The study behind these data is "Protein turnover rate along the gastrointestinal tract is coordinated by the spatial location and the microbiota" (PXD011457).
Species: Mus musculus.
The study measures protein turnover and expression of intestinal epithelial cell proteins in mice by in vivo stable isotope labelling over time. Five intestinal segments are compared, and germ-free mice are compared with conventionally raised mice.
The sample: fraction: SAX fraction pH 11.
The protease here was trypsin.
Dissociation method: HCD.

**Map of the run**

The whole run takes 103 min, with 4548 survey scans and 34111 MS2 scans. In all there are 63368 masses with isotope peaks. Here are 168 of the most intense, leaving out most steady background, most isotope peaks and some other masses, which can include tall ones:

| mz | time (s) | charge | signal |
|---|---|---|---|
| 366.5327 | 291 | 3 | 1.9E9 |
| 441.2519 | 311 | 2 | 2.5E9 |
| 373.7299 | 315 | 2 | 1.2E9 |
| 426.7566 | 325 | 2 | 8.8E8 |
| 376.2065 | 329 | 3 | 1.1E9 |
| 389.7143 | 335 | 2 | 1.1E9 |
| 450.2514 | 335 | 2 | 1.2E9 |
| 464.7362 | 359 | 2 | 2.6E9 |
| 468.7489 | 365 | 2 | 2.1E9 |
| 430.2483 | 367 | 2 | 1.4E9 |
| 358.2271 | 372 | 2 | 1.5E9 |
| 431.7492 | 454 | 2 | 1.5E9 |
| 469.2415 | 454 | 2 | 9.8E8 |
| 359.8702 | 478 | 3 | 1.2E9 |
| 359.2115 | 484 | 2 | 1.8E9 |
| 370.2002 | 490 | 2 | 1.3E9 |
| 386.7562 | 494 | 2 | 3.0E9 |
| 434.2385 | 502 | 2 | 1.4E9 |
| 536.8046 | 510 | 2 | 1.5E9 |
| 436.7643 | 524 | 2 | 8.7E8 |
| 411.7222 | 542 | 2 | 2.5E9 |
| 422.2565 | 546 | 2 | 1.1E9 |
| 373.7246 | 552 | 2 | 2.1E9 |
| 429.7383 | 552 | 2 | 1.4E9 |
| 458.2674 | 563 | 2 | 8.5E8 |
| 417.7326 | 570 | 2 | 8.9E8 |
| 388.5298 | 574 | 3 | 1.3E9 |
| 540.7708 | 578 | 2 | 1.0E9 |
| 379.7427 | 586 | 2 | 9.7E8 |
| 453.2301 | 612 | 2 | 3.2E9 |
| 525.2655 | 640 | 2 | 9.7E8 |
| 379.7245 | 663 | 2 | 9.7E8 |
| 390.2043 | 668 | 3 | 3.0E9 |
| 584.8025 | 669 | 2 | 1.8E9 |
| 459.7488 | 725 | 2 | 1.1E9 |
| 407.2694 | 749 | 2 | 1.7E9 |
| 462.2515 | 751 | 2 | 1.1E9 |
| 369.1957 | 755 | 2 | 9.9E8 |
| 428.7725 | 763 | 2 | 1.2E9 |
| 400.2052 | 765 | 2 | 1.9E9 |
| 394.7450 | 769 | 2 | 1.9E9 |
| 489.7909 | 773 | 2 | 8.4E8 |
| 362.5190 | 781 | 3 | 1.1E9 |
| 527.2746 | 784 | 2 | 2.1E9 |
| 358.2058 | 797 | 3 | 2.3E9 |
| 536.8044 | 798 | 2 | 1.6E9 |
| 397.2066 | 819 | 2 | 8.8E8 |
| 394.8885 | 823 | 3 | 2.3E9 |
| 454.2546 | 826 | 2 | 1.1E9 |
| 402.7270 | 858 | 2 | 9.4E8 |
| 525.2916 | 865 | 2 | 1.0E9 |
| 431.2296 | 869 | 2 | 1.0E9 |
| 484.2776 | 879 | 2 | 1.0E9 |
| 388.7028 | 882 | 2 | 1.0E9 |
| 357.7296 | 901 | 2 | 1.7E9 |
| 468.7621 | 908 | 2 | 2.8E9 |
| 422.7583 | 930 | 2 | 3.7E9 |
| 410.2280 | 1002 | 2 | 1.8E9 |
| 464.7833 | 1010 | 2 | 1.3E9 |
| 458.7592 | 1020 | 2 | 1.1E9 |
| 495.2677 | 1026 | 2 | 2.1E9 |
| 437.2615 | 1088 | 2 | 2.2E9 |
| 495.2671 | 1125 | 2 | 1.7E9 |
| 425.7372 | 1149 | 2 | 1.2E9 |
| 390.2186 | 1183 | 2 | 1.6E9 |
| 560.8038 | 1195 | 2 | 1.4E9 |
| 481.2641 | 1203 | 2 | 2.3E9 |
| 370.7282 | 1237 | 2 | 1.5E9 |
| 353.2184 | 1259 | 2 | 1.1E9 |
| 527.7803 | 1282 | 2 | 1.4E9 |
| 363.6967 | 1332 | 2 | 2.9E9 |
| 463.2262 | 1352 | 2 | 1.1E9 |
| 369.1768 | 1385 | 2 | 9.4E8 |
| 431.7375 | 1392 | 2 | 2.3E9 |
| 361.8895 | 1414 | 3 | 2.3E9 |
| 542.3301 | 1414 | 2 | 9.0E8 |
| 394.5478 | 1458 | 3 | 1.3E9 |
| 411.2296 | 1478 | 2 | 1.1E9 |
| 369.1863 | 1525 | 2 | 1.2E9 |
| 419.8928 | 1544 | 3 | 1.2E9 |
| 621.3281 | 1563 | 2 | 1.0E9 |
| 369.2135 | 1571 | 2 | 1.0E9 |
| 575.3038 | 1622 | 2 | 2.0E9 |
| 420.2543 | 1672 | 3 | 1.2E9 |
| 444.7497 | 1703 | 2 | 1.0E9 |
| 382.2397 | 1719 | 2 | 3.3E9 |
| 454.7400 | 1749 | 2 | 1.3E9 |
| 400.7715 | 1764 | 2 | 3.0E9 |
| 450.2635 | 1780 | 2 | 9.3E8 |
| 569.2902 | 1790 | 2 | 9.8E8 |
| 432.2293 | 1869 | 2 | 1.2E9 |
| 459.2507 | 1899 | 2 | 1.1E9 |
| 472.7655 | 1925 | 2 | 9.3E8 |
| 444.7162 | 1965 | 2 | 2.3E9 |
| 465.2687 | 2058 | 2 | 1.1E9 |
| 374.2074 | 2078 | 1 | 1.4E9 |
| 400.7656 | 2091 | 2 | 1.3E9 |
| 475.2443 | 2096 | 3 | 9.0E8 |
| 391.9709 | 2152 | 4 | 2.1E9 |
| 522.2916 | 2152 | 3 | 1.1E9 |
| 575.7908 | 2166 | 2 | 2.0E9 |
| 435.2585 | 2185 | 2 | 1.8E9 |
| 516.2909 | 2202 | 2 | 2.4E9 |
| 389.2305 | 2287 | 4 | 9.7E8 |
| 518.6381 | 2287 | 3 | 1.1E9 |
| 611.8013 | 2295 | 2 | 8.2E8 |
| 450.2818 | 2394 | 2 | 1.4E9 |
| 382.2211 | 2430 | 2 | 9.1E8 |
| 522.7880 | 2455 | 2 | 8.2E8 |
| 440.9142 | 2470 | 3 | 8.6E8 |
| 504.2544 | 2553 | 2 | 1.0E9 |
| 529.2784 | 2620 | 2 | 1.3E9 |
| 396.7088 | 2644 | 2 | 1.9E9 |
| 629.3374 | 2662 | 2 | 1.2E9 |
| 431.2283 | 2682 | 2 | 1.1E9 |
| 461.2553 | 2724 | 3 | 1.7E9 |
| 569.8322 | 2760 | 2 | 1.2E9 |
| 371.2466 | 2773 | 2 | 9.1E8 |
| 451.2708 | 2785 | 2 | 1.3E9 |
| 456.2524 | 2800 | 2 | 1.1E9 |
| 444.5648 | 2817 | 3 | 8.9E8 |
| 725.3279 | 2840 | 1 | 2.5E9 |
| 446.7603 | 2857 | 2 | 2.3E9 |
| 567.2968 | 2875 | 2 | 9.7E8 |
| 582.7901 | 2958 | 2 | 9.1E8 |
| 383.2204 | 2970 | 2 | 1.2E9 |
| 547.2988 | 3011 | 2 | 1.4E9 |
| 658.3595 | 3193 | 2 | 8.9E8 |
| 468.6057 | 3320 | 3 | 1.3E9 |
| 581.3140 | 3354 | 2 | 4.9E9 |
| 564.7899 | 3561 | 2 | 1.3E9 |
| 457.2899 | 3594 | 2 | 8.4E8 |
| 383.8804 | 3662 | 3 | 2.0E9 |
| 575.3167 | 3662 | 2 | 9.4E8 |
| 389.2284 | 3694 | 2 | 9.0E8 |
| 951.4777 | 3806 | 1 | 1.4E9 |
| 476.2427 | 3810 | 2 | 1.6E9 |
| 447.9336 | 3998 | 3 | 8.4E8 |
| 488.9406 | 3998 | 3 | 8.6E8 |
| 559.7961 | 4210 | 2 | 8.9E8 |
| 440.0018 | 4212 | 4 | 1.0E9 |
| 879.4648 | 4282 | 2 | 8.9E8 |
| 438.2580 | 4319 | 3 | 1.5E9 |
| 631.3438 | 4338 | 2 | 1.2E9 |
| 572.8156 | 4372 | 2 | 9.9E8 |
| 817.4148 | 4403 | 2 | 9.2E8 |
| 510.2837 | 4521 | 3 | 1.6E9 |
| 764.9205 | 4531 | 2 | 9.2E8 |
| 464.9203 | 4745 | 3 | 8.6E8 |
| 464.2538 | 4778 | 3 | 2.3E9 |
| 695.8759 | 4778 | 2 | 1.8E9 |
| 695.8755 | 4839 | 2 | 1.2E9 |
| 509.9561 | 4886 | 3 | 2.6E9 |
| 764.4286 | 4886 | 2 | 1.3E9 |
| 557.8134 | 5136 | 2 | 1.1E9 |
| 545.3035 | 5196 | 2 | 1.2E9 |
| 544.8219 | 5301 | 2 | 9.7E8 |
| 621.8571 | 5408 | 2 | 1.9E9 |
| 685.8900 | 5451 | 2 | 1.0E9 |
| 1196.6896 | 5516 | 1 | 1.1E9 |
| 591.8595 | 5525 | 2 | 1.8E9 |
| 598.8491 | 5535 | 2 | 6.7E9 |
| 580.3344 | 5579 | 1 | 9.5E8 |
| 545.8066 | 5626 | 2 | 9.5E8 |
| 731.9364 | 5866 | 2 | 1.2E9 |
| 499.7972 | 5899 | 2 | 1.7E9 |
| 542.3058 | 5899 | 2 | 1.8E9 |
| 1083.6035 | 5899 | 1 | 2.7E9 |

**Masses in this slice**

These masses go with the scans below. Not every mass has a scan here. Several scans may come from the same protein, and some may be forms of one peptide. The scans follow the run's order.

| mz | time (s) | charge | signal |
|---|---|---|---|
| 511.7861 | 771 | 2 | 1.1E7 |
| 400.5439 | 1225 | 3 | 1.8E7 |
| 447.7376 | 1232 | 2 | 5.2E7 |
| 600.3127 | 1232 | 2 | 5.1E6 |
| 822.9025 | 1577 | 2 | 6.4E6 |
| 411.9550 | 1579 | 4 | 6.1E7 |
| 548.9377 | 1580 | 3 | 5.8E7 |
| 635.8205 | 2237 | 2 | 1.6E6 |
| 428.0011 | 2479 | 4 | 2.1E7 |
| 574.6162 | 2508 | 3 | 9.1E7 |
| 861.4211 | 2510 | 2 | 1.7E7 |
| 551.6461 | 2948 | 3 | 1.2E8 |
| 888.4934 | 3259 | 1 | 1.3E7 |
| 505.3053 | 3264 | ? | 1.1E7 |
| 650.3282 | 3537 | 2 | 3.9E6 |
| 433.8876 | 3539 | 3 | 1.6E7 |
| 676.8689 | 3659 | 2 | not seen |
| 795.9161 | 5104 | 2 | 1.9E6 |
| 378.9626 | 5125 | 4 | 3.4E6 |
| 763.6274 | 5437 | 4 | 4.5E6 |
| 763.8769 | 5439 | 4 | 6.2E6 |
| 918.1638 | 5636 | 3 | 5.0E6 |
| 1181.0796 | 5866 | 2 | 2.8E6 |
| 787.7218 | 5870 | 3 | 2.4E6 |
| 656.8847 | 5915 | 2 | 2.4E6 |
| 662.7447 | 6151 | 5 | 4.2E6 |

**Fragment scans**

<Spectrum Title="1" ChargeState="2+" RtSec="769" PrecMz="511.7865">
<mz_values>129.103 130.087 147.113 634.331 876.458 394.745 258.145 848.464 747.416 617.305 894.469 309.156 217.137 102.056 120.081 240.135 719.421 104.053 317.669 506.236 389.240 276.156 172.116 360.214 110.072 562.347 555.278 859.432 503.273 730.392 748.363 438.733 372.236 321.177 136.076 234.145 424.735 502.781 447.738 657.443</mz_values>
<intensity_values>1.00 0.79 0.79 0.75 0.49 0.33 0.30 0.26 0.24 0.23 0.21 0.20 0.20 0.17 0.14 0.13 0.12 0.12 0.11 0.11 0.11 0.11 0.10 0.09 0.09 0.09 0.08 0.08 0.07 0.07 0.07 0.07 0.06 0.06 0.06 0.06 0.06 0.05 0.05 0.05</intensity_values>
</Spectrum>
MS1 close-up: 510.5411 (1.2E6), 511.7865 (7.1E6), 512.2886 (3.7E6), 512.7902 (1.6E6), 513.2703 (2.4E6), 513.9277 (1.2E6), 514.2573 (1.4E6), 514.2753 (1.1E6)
Match: KSRFDLEK
Reliability: very high, 99%
What each peak is:
147.113 y1
276.156 y2
389.240 y3
894.469 y7
447.738 y7 2+
372.236 b3
634.331 b5
317.669 b5 2+
747.416 b6
876.458 b7
438.733 b7 2+
129.103 y1-H2O
130.087 y1-NH3
258.145 y2-H2O
617.305 b5-NH3
309.156 b5-NH3 2+
730.392 b6-NH3
859.432 b7-NH3
719.421 a6
848.464 a7
502.781 prec-H2O 2+
503.273 prec-NH3 2+
506.236 int SRFD
102.056 immonium E
120.081 immonium F

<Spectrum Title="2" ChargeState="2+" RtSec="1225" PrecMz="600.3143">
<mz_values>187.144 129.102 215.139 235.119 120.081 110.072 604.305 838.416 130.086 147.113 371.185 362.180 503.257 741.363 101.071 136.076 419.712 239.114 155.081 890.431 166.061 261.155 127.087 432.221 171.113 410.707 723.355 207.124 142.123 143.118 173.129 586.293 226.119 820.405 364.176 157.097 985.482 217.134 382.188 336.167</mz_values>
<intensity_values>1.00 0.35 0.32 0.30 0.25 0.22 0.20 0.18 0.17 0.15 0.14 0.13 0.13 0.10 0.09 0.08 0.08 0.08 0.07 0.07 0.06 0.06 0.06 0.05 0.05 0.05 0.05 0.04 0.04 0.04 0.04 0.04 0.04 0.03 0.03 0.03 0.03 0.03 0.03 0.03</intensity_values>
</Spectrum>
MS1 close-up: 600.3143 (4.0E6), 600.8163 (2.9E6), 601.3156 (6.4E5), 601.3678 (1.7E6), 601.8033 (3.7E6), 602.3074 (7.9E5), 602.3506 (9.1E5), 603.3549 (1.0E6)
Match: TIFPHTAGNNK
Reliability: very high, 99%
What each peak is:
147.113 y1
261.155 y2
432.221 y4
503.257 y5
604.305 y6
741.363 y7
371.185 y7 2+
838.416 y8
419.712 y8 2+
985.482 y9
215.139 b2
129.102 y1-H2O
130.086 y1-NH3
586.293 y6-H2O
723.355 y7-H2O
362.180 y7-H2O 2+
820.405 y8-H2O
410.707 y8-H2O 2+
187.144 a2
207.124 int PH-CO
235.119 int PH
239.114 int HT
336.167 int PHT
382.188 int FPH
110.072 immonium H
120.081 immonium F

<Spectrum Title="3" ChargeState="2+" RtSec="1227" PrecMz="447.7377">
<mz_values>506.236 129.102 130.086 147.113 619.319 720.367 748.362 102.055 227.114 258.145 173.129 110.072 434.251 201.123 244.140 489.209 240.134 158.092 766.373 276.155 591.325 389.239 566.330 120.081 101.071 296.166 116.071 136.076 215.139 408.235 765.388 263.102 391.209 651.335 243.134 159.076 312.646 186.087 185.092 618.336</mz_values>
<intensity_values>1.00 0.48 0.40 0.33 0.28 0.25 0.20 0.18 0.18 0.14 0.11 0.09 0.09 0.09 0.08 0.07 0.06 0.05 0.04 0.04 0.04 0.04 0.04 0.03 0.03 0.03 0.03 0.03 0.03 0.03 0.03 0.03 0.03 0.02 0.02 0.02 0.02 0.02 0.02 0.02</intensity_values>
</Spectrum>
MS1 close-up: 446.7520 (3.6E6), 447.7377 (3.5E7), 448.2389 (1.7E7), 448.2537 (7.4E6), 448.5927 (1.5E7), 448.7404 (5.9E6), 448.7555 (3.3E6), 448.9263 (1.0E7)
Against scan 1, the neutral mass is about 128.10 Da lighter. Shared peaks include that scan's y1, y2 and y3. Moved by the same mass: scan 1's b3 to 244.140 (b2 here), b5 to 506.236 (b4 here), b6 to 619.319 (b5 here), b7 to 748.362 (b6 here).
Match: SRFDLEK
Reliability: very high, 99%
What each peak is:
147.113 y1
276.155 y2
389.239 y3
651.335 y5
244.140 b2
391.209 b3
506.236 b4
619.319 b5
748.362 b6
129.102 y1-H2O
130.086 y1-NH3
258.145 y2-H2O
227.114 b2-NH3
489.209 b4-NH3
591.325 a5
720.367 a6
215.139 int LE-CO
243.134 int LE
263.102 int FD
102.055 immonium E
120.081 immonium F

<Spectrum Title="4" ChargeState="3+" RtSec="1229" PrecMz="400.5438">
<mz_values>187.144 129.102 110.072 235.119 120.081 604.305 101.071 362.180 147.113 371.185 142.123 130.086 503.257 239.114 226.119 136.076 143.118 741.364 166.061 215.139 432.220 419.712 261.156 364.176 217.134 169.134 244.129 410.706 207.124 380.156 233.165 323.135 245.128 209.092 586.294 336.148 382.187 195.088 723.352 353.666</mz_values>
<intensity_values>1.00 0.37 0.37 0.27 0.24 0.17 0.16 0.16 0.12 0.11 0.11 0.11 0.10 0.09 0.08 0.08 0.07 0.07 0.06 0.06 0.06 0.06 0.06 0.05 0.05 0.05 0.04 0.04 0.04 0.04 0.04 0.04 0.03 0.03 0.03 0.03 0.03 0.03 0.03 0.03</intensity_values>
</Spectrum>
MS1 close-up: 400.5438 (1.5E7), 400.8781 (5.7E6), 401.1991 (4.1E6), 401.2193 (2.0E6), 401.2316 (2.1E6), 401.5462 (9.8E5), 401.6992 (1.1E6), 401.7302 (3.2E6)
Same neutral mass as scan 2, in a different charge state and at about the same time. Shared peaks include that scan's y1, y2, y4, y5, y6, y7, y7 2+ and y8 2+.
Match: TIFPHTAGNNK
Reliability: very high, 99%
What each peak is:
147.113 y1
261.156 y2
432.220 y4
503.257 y5
604.305 y6
741.364 y7
371.185 y7 2+
419.712 y8 2+
215.139 b2
129.102 y1-H2O
130.086 y1-NH3
244.129 y2-NH3
586.294 y6-H2O
723.352 y7-H2O
362.180 y7-H2O 2+
410.706 y8-H2O 2+
187.144 a2
207.124 int PH-CO
217.134 int FP-CO
235.119 int PH
239.114 int HT
245.128 int FP
382.187 int FPH
110.072 immonium H
120.081 immonium F

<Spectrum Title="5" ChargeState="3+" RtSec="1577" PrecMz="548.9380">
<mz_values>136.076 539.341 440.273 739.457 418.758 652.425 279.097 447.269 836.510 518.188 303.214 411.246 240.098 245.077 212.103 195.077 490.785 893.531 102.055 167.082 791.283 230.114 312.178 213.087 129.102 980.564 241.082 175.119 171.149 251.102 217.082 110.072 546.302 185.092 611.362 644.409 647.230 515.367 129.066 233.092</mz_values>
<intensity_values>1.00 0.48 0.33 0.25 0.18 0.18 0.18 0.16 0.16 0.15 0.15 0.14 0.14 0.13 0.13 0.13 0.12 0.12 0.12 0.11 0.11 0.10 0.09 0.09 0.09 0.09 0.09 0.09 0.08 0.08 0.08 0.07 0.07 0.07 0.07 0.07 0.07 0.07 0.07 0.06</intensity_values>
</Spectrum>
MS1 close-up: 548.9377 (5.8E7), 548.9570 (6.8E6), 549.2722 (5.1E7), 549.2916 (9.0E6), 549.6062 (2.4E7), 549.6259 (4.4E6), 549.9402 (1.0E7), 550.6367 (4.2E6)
Match: QEYDESGPSIVHRK
Reliability: very high, 99%
What each peak is:
303.214 y2
440.273 y3
539.341 y4
652.425 y5
739.457 y6
836.510 y7
418.758 y7 2+
893.531 y8
447.269 y8 2+
980.564 y9
490.785 y9 2+
129.102 y1-H2O
546.302 y10-H2O 2+
240.098 b2-H2O
241.082 b2-NH3
518.188 b4-H2O
647.230 b5-H2O
791.283 b7-H2O
230.114 a2
167.082 int PS-H2O
185.092 int PS
217.082 int ES
245.077 int DE
251.102 int YD-CO
279.097 int YD
102.055 immonium E
110.072 immonium H
136.076 immonium Y

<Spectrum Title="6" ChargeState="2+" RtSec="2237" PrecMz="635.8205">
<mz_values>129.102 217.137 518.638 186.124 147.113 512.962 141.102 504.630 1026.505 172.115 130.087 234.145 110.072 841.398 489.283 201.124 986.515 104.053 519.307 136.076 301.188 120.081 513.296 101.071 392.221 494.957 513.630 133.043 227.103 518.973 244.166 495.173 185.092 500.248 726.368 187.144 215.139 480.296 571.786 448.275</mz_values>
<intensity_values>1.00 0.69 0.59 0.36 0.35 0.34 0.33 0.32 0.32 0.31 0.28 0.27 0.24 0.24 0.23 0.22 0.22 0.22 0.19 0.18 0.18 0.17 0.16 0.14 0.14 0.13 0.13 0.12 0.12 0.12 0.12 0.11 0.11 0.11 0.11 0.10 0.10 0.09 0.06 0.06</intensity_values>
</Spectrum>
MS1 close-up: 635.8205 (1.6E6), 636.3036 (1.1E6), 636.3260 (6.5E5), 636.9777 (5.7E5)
Match: MIGKDYDTLSK
Reliability: very high, 99%
What each peak is:
147.113 y1
234.145 y2
448.275 y4
726.368 y6
841.398 y7
1026.505 y9
129.102 y1-H2O
130.087 y1-NH3
217.137 a2
495.173 int DYDT
104.053 immonium M
136.076 immonium Y

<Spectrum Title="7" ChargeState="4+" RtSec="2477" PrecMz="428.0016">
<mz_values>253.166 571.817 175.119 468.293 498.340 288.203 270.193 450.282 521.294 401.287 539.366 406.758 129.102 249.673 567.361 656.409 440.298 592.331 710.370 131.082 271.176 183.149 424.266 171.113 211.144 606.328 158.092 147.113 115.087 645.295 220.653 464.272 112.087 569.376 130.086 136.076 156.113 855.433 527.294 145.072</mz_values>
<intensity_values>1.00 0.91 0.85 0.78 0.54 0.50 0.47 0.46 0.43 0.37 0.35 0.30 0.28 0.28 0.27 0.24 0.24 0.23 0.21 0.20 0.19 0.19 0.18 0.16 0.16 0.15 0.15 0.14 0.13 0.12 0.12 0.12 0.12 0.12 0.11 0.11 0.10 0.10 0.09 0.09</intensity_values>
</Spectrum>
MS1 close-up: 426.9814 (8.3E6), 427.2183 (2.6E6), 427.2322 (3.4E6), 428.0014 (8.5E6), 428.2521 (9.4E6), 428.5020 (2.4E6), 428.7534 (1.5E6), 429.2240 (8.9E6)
Match: LRPTVTNDRSAPIIR
Reliability: moderate, 80%
Other possibilities: LRPTVTNDRSAPLIR (very low, 20%)
These differ only by I and L, which have the same mass.
What each peak is for the first candidate:
175.119 y1
288.203 y2
401.287 y3
498.340 y4
249.673 y4 2+
569.376 y5
656.409 y6
406.758 y7 2+
464.272 y8 2+
521.294 y9 2+
571.817 y10 2+
270.193 b2
468.293 b4
567.361 b5
527.294 b9 2+
606.328 b11 2+
158.092 y1-NH3
271.176 y2-NH3
253.166 b2-NH3
450.282 b4-H2O
440.298 a4
539.366 a5
183.149 int PI-CO
211.144 int PI
112.087 immonium R-NH3

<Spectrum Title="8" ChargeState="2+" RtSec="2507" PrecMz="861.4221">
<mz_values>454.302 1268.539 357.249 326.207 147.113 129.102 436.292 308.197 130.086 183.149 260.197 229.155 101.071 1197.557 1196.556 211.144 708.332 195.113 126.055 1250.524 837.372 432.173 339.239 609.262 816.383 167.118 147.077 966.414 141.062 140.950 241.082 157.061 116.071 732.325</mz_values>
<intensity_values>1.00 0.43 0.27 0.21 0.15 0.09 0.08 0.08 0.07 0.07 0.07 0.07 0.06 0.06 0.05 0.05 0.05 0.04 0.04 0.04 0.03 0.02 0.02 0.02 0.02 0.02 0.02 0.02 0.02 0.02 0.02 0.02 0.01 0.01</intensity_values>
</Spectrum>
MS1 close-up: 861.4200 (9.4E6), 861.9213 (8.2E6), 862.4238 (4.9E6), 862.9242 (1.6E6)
Match: SSQEEVRSYSDPPLK
Reliability: high, 90%
What each peak is:
147.113 y1
260.197 y2
357.249 y3
454.302 y4
432.173 b4
816.383 b7
1268.539 b11
129.102 y1-H2O
130.086 y1-NH3
339.239 y3-H2O
436.292 y4-H2O
157.061 b2-H2O
1250.524 b11-H2O
147.077 a2
167.118 int PP-CO
183.149 int PL-CO
195.113 int PP
211.144 int PL
308.197 int PPL
101.071 immonium Q

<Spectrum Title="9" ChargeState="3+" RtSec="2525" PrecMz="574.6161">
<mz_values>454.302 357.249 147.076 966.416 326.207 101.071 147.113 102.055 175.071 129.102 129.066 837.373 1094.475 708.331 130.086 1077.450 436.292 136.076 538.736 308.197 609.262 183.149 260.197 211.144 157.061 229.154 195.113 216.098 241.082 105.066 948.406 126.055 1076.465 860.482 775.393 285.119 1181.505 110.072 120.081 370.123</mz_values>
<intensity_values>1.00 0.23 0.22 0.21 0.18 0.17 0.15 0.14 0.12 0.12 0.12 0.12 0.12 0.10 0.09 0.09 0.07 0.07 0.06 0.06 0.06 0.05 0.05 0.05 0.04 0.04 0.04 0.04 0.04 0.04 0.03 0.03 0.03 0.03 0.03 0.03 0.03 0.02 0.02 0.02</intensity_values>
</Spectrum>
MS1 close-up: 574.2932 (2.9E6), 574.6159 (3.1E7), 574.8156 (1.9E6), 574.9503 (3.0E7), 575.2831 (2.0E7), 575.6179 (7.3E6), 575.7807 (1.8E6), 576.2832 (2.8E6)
The same neutral mass as scan 8, in a different charge state and at about the same time. Shared peaks include scan 8's y1, y2, y3 and y4.
Match: SSQEEVRSYSDPPLK
Reliability: high, 90%
What each peak is:
147.113 y1
260.197 y2
357.249 y3
454.302 y4
175.071 b2
129.102 y1-H2O
130.086 y1-NH3
436.292 y4-H2O
157.061 b2-H2O
285.119 b3-H2O
147.076 a2
183.149 int PL-CO
195.113 int PP
211.144 int PL
216.098 int SQ
308.197 int PPL
101.071 immonium Q
102.055 immonium E
136.076 immonium Y

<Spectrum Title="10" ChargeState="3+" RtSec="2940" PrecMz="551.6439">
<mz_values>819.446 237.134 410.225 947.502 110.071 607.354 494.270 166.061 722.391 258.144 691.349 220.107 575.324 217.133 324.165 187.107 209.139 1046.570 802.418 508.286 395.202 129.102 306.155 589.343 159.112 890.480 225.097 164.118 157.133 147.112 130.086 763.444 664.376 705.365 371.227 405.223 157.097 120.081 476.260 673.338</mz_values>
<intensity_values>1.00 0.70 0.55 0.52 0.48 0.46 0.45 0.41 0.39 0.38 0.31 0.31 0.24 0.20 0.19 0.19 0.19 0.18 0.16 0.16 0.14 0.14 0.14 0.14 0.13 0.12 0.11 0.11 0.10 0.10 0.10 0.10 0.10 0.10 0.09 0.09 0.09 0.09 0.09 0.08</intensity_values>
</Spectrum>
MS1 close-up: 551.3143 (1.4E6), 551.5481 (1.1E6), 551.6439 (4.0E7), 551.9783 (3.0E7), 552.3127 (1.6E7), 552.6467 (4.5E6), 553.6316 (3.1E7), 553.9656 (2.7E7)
Match: unknown

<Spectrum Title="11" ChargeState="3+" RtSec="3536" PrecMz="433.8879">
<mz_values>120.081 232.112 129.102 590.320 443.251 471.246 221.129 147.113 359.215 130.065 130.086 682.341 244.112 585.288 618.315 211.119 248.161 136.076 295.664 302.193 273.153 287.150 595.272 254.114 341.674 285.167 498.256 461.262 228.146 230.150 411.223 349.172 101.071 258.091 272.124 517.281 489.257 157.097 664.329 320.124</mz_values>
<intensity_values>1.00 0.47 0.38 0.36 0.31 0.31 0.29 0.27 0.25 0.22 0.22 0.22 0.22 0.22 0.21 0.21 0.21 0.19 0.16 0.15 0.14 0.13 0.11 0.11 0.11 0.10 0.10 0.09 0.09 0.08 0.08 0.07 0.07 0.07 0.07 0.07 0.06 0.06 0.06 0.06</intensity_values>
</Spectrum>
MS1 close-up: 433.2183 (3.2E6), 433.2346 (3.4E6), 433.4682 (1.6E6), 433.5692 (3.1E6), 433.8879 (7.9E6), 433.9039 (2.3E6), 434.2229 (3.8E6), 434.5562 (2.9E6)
Match: ARGWFPSSYTK
Reliability: very high, 99%
What each peak is:
147.113 y1
248.161 y2
411.223 y3
498.256 y4
585.288 y5
682.341 y6
341.674 y6 2+
228.146 b2
285.167 b3
471.246 b4
618.315 b5
129.102 y1-H2O
130.086 y1-NH3
230.150 y2-H2O
664.329 y6-H2O
211.119 b2-NH3
443.251 a4
590.320 a5
254.114 int PSS-H2O
272.124 int PSS
120.081 immonium F
136.076 immonium Y

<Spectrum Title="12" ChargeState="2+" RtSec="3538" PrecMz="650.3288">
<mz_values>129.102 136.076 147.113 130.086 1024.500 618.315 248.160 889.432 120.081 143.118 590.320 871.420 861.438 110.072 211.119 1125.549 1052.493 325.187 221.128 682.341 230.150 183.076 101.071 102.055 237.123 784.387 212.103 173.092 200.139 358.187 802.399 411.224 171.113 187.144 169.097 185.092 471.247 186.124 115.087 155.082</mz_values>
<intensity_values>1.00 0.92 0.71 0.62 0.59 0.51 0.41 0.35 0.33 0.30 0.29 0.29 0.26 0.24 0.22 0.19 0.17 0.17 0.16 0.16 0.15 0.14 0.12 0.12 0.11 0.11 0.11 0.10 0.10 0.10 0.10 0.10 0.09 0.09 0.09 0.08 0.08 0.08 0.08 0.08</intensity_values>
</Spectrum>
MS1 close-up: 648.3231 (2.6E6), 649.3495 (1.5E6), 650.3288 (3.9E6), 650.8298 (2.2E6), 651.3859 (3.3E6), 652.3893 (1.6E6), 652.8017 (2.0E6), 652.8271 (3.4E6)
Same neutral mass as scan 11, in a different charge state and at about the same time. Recurring here: that scan's b4, b5, y1, y2, y3 and y6.
Match: ARGWFPSSYTK
Reliability: very high, 99%
What each peak is:
147.113 y1
248.160 y2
411.224 y3
682.341 y6
471.247 b4
618.315 b5
358.187 b6 2+
802.399 b7
889.432 b8
1052.493 b9
129.102 y1-H2O
130.086 y1-NH3
230.150 y2-H2O
211.119 b2-NH3
784.387 b7-H2O
871.420 b8-H2O
590.320 a5
861.438 a8
1024.500 a9
185.092 int PS
120.081 immonium F
136.076 immonium Y

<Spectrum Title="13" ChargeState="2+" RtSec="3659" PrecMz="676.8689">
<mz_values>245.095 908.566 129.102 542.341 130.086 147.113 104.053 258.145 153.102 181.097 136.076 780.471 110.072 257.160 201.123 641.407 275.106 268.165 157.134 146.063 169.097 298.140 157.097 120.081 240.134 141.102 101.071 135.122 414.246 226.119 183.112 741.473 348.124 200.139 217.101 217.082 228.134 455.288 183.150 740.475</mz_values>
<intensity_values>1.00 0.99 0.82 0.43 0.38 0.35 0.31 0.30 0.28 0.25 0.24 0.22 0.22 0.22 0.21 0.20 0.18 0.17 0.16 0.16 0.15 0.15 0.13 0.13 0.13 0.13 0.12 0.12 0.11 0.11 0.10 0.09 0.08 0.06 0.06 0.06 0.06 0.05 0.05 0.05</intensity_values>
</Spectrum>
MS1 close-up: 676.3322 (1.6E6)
Match: no peptide assigned

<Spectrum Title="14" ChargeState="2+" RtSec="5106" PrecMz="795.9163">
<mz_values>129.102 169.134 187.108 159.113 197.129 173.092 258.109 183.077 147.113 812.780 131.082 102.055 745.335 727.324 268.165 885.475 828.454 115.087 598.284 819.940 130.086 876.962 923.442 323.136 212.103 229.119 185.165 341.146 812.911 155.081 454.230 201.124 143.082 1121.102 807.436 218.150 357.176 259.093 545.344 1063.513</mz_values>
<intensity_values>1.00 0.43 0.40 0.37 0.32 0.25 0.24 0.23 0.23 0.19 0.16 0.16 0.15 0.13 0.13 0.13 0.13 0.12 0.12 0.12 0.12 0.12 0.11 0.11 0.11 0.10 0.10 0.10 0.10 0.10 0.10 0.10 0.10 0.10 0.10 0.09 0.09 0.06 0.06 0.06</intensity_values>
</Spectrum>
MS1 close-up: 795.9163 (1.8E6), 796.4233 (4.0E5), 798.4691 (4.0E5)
Match: SVLDLGSGC(+57.02)GATAIAAK
Reliability: high, 90%
What each peak is:
147.113 y1
218.150 y2
1063.513 y12
187.108 b2
129.102 y1-H2O
130.086 y1-NH3
201.124 y2-NH3
159.113 a2

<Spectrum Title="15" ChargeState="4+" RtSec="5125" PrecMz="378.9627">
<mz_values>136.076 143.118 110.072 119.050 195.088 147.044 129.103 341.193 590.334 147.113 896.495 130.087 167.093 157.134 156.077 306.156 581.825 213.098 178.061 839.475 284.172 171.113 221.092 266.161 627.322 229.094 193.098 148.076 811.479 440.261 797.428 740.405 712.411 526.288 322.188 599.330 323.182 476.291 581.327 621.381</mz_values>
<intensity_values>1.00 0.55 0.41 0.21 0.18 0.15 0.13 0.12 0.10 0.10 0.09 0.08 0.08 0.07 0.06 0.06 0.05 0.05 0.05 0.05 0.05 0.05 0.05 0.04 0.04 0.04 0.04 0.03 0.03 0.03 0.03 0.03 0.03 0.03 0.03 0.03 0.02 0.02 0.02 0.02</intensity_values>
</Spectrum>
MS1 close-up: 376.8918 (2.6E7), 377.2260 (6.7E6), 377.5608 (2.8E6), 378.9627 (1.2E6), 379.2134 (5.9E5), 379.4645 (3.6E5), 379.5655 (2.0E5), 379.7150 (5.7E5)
Match: YGINNIRELVGHK
Reliability: very high, 99%
What each peak is:
147.113 y1
284.172 y2
341.193 y3
440.261 y4
476.291 y8 2+
590.334 y10 2+
221.092 b2
129.103 y1-H2O
130.087 y1-NH3
266.161 y2-H2O
323.182 y3-H2O
581.327 y10-H2O 2+
581.825 y10-NH3 2+
193.098 a2
143.118 int GI-CO
167.093 int GH-CO
171.113 int GI
195.088 int GH
229.094 int NN
110.072 immonium H
136.076 immonium Y

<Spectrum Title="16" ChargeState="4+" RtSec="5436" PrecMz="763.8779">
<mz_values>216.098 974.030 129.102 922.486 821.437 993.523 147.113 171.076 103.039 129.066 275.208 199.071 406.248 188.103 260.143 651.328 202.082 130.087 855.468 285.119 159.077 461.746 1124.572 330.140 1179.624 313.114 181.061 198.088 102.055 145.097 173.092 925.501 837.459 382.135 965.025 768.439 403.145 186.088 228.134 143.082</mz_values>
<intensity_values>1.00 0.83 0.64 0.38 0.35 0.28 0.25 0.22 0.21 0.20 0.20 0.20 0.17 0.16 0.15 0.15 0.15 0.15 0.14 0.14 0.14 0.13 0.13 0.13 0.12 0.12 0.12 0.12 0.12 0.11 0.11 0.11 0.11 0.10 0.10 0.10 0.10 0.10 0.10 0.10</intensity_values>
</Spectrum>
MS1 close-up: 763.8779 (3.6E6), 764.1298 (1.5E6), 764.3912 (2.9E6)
Match: TNNSTANTGEDPSLQRSVSVATGLNMMKK isolated at M+1
Reliability: high, 90%
What each peak is:
147.113 y1
275.208 y2
406.248 y3
651.328 y5
821.437 y7
922.486 y8
461.746 y8 2+
993.523 y9
1179.624 y11
925.501 y17 2+
974.030 y18 2+
1124.572 y21 2+
216.098 b2
330.140 b3
129.102 y1-H2O
130.087 y1-NH3
965.025 y18-H2O 2+
198.088 b2-H2O
199.071 b2-NH3
313.114 b3-NH3
188.103 a2
145.097 int TA-CO
159.077 int TG
173.092 int TA
186.088 int AN
202.082 int NS
228.134 int LN
260.143 int MK
403.145 int TGED
102.055 immonium E

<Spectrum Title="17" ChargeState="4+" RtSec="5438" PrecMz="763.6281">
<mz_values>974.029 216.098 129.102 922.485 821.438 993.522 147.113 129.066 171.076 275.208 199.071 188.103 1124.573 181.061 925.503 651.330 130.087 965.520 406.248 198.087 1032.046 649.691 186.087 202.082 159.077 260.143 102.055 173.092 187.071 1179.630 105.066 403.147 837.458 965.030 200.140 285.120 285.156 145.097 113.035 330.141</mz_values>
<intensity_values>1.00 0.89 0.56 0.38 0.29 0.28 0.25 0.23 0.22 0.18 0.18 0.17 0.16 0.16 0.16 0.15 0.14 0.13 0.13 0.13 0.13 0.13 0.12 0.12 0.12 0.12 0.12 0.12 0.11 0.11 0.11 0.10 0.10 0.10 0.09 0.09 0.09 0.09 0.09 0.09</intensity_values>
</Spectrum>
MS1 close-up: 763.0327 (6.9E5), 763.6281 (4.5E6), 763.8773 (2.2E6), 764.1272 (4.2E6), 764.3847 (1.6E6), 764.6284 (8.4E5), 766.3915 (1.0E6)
Match: TNNSTANTGEDPSLQRSVSVATGLNMMKK
Reliability: high, 90%
What each peak is:
147.113 y1
275.208 y2
406.248 y3
651.330 y5
821.438 y7
922.485 y8
993.522 y9
1179.630 y11
925.503 y17 2+
974.029 y18 2+
649.691 y18 3+
1124.573 y21 2+
216.098 b2
330.141 b3
129.102 y1-H2O
130.087 y1-NH3
965.030 y18-H2O 2+
965.520 y18-NH3 2+
198.087 b2-H2O
199.071 b2-NH3
188.103 a2
145.097 int TA-CO
159.077 int TG
173.092 int TA
186.087 int AN
187.071 int GE
202.082 int NS
260.143 int MK
285.156 int GLN
403.147 int TGED
102.055 immonium E

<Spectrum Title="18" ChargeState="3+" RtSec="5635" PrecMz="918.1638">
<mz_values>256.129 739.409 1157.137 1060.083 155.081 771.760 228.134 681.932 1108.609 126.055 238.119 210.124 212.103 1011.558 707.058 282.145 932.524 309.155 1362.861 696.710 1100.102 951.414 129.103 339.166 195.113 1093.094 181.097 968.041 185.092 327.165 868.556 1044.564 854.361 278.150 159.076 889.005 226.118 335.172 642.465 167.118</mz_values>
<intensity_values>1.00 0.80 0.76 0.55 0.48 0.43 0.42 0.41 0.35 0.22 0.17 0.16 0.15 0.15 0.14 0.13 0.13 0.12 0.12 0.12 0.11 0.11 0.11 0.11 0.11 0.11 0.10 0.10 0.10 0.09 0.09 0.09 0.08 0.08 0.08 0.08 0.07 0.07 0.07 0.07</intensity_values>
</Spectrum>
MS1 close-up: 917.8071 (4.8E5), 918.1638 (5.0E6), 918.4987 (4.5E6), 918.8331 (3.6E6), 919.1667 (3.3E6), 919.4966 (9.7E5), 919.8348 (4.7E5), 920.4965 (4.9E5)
Match: (+42.01)-AAPGTPPPSASGGGGGEPRQLPELIRLK
Reliability: high, 90%
What each peak is:
642.465 y5
868.556 y7
1362.861 y11
681.932 y11 2+
889.005 y17 2+
932.524 y18 2+
968.041 y19 2+
1011.558 y20 2+
1060.083 y21 2+
1108.609 y22 2+
1157.137 y23 2+
185.092 b2
282.145 b3
339.166 b4
129.103 y1-H2O
1100.102 y22-NH3 2+
226.118 int APG
238.119 int PGT-H2O
256.129 int PGT
327.165 int APGT

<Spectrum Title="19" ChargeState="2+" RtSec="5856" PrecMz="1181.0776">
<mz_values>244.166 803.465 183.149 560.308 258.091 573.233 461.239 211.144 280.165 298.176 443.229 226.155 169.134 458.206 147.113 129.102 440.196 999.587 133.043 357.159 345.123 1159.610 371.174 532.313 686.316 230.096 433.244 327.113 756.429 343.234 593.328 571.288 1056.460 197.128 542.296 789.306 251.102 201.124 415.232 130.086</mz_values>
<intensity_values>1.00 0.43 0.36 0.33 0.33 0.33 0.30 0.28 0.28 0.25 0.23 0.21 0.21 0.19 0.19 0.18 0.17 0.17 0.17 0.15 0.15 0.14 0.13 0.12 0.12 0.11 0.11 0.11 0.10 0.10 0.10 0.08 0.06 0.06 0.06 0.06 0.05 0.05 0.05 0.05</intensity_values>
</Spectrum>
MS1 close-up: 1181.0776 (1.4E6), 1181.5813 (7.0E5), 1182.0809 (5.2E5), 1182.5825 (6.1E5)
Match: LPC(+57.02)SLDSEATQC(+57.02)PVPLSYVPK
Reliability: very high, 99%
What each peak is:
147.113 y1
244.166 y2
343.234 y3
593.328 y5
803.465 y7
999.587 y9
1159.610 y10
211.144 b2
371.174 b3
458.206 b4
571.288 b5
686.316 b6
129.102 y1-H2O
130.086 y1-NH3
226.155 y2-H2O
440.196 b4-H2O
1056.460 b10-H2O
183.149 a2
169.134 int PV-CO
197.128 int PV
201.124 int SL
230.096 int PC(+57.02)-CO
251.102 int SY
258.091 int PC(+57.02)
280.165 int PLS-H2O
298.176 int PLS
327.113 int PC(+57.02)S-H2O
345.123 int PC(+57.02)S
357.159 int C(+57.02)PV
461.239 int PLSY
560.308 int PLSYV
573.233 int PC(+57.02)SLD
133.043 immonium C(cam)

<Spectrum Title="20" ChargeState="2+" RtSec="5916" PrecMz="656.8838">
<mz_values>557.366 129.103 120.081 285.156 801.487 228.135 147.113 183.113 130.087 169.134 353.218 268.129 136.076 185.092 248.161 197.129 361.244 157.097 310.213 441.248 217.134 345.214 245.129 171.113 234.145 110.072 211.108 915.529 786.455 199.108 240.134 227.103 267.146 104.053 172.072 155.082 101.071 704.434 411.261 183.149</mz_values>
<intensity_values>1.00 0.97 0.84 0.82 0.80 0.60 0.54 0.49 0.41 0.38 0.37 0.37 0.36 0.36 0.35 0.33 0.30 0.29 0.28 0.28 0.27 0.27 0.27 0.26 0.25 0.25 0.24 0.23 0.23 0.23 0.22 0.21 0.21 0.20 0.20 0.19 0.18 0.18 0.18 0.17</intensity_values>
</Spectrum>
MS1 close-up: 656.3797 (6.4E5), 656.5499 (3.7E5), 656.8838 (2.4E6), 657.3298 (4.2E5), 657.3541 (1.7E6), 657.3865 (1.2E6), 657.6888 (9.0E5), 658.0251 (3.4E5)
Match: LNGLNPFPVLTK
Reliability: very high, 99%
What each peak is:
147.113 y1
248.161 y2
361.244 y3
557.366 y5
704.434 y6
801.487 y7
915.529 y8
228.135 b2
285.156 b3
129.103 y1-H2O
130.087 y1-NH3
211.108 b2-NH3
267.146 b3-H2O
268.129 b3-NH3
169.134 int PV-CO
171.113 int GL
172.072 int NG
197.129 int PV
217.134 int PF-CO
245.129 int PF
310.213 int PVL
411.261 int PVLT
441.248 int PFPV
120.081 immonium F

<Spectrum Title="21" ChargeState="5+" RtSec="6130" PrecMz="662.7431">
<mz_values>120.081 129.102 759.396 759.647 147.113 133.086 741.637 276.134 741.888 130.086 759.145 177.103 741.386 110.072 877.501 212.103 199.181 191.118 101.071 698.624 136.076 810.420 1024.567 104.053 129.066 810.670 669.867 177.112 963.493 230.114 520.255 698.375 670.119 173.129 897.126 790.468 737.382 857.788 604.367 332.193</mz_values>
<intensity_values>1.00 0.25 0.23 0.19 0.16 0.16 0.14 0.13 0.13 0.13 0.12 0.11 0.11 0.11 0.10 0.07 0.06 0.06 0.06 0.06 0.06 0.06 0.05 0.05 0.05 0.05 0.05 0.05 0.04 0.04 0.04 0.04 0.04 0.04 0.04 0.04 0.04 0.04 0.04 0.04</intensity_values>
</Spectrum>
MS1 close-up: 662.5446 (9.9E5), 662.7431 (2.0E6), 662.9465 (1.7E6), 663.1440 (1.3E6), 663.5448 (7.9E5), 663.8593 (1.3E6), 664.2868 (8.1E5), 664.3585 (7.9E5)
Match: AGFAGDDAPRAVFPSIVGRPRHQGVMVGMGQK isolated at M+1
Reliability: low, 55%
Other possibilities: another sequence or form (low, 45%)
What each peak is:
147.113 y1
332.193 y3
520.255 y5
129.066 b2
276.134 b3
129.102 y1-H2O
130.086 y1-NH3
101.071 a2
104.053 immonium M
110.072 immonium H
120.081 immonium F

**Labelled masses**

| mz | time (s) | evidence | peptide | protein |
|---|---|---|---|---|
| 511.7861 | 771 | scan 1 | KSRFDLEK | Mcu |
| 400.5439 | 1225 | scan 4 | TIFPHTAGNNK | Baiap2l1 |
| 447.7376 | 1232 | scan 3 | SRFDLEK | Mcu |
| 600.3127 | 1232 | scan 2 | TIFPHTAGNNK | Baiap2l1 |
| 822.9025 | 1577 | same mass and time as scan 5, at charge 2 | QEYDESGPSIVHRK | Actb (or a close relative) |
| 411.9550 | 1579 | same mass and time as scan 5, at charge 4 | QEYDESGPSIVHRK | Actb (or a close relative) |
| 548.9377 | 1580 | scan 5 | QEYDESGPSIVHRK | Actb (or a close relative) |
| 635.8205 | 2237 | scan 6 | MIGKDYDTLSK | Baiap2l1 |
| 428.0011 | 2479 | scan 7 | LRPTVTNDRSAPIIR (I or L uncertain) | Baiap2l1 (or a close relative) |
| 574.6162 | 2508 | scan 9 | SSQEEVRSYSDPPLK | Hnrnpf |
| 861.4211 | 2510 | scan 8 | SSQEEVRSYSDPPLK | Hnrnpf |
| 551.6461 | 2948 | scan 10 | unknown | - |
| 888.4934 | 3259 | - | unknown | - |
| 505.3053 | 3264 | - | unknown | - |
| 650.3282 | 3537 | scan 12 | ARGWFPSSYTK | Baiap2l1 |
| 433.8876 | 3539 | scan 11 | ARGWFPSSYTK | Baiap2l1 |
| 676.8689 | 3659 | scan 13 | unknown | - |
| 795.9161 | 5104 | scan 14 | SVLDLGSGC(+57.02)GATAIAAK | Etfbkmt |
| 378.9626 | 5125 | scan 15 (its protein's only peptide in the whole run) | YGINNIRELVGHK | Farsa (rests on one peptide) |
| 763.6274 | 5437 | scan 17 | TNNSTANTGEDPSLQRSVSVATGLNMMKK | Baiap2l1 |
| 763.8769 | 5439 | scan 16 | TNNSTANTGEDPSLQRSVSVATGLNMMKK isolated at M+1 | Baiap2l1 |
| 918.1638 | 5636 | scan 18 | (+42.01)-AAPGTPPPSASGGGGGEPRQLPELIRLK | Tymp |
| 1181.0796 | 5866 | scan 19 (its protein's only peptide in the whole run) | LPC(+57.02)SLDSEATQC(+57.02)PVPLSYVPK | Ugt1a1 (rests on one peptide) |
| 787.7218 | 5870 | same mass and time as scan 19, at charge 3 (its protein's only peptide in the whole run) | LPC(+57.02)SLDSEATQC(+57.02)PVPLSYVPK | Ugt1a1 (rests on one peptide) |
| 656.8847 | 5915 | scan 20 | LNGLNPFPVLTK | Etfbkmt |
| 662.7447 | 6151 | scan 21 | AGFAGDDAPRAVFPSIVGRPRHQGVMVGMGQK isolated at M+1 (uncertain) | Actb (or a close relative), if the peptide is right |

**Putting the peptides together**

- Scans 1 and 3: 2 peptides of Calcium uniporter protein, mitochondrial (Mcu, Q3UMR5). These scans cover residues 308-315 of its 350 residues.
- Scans 2, 4, 6, 7, 11, 12, 16 and 17: 5 peptides of BAR/IMD domain-containing adapter protein 2-like 1 (Baiap2l1, Q9DBJ3). These scans cover residues 269-279, 314-342, 347-357, 389-399 and 500-514 of its 514 residues. 1 of the peptides could also come from a close relative.
- Scans 14 and 20: 2 peptides of Electron transfer flavoprotein beta subunit lysine methyltransferase (Etfbkmt, Q80ZM3). These scans cover residues 111-127 and 153-164 of its 255 residues.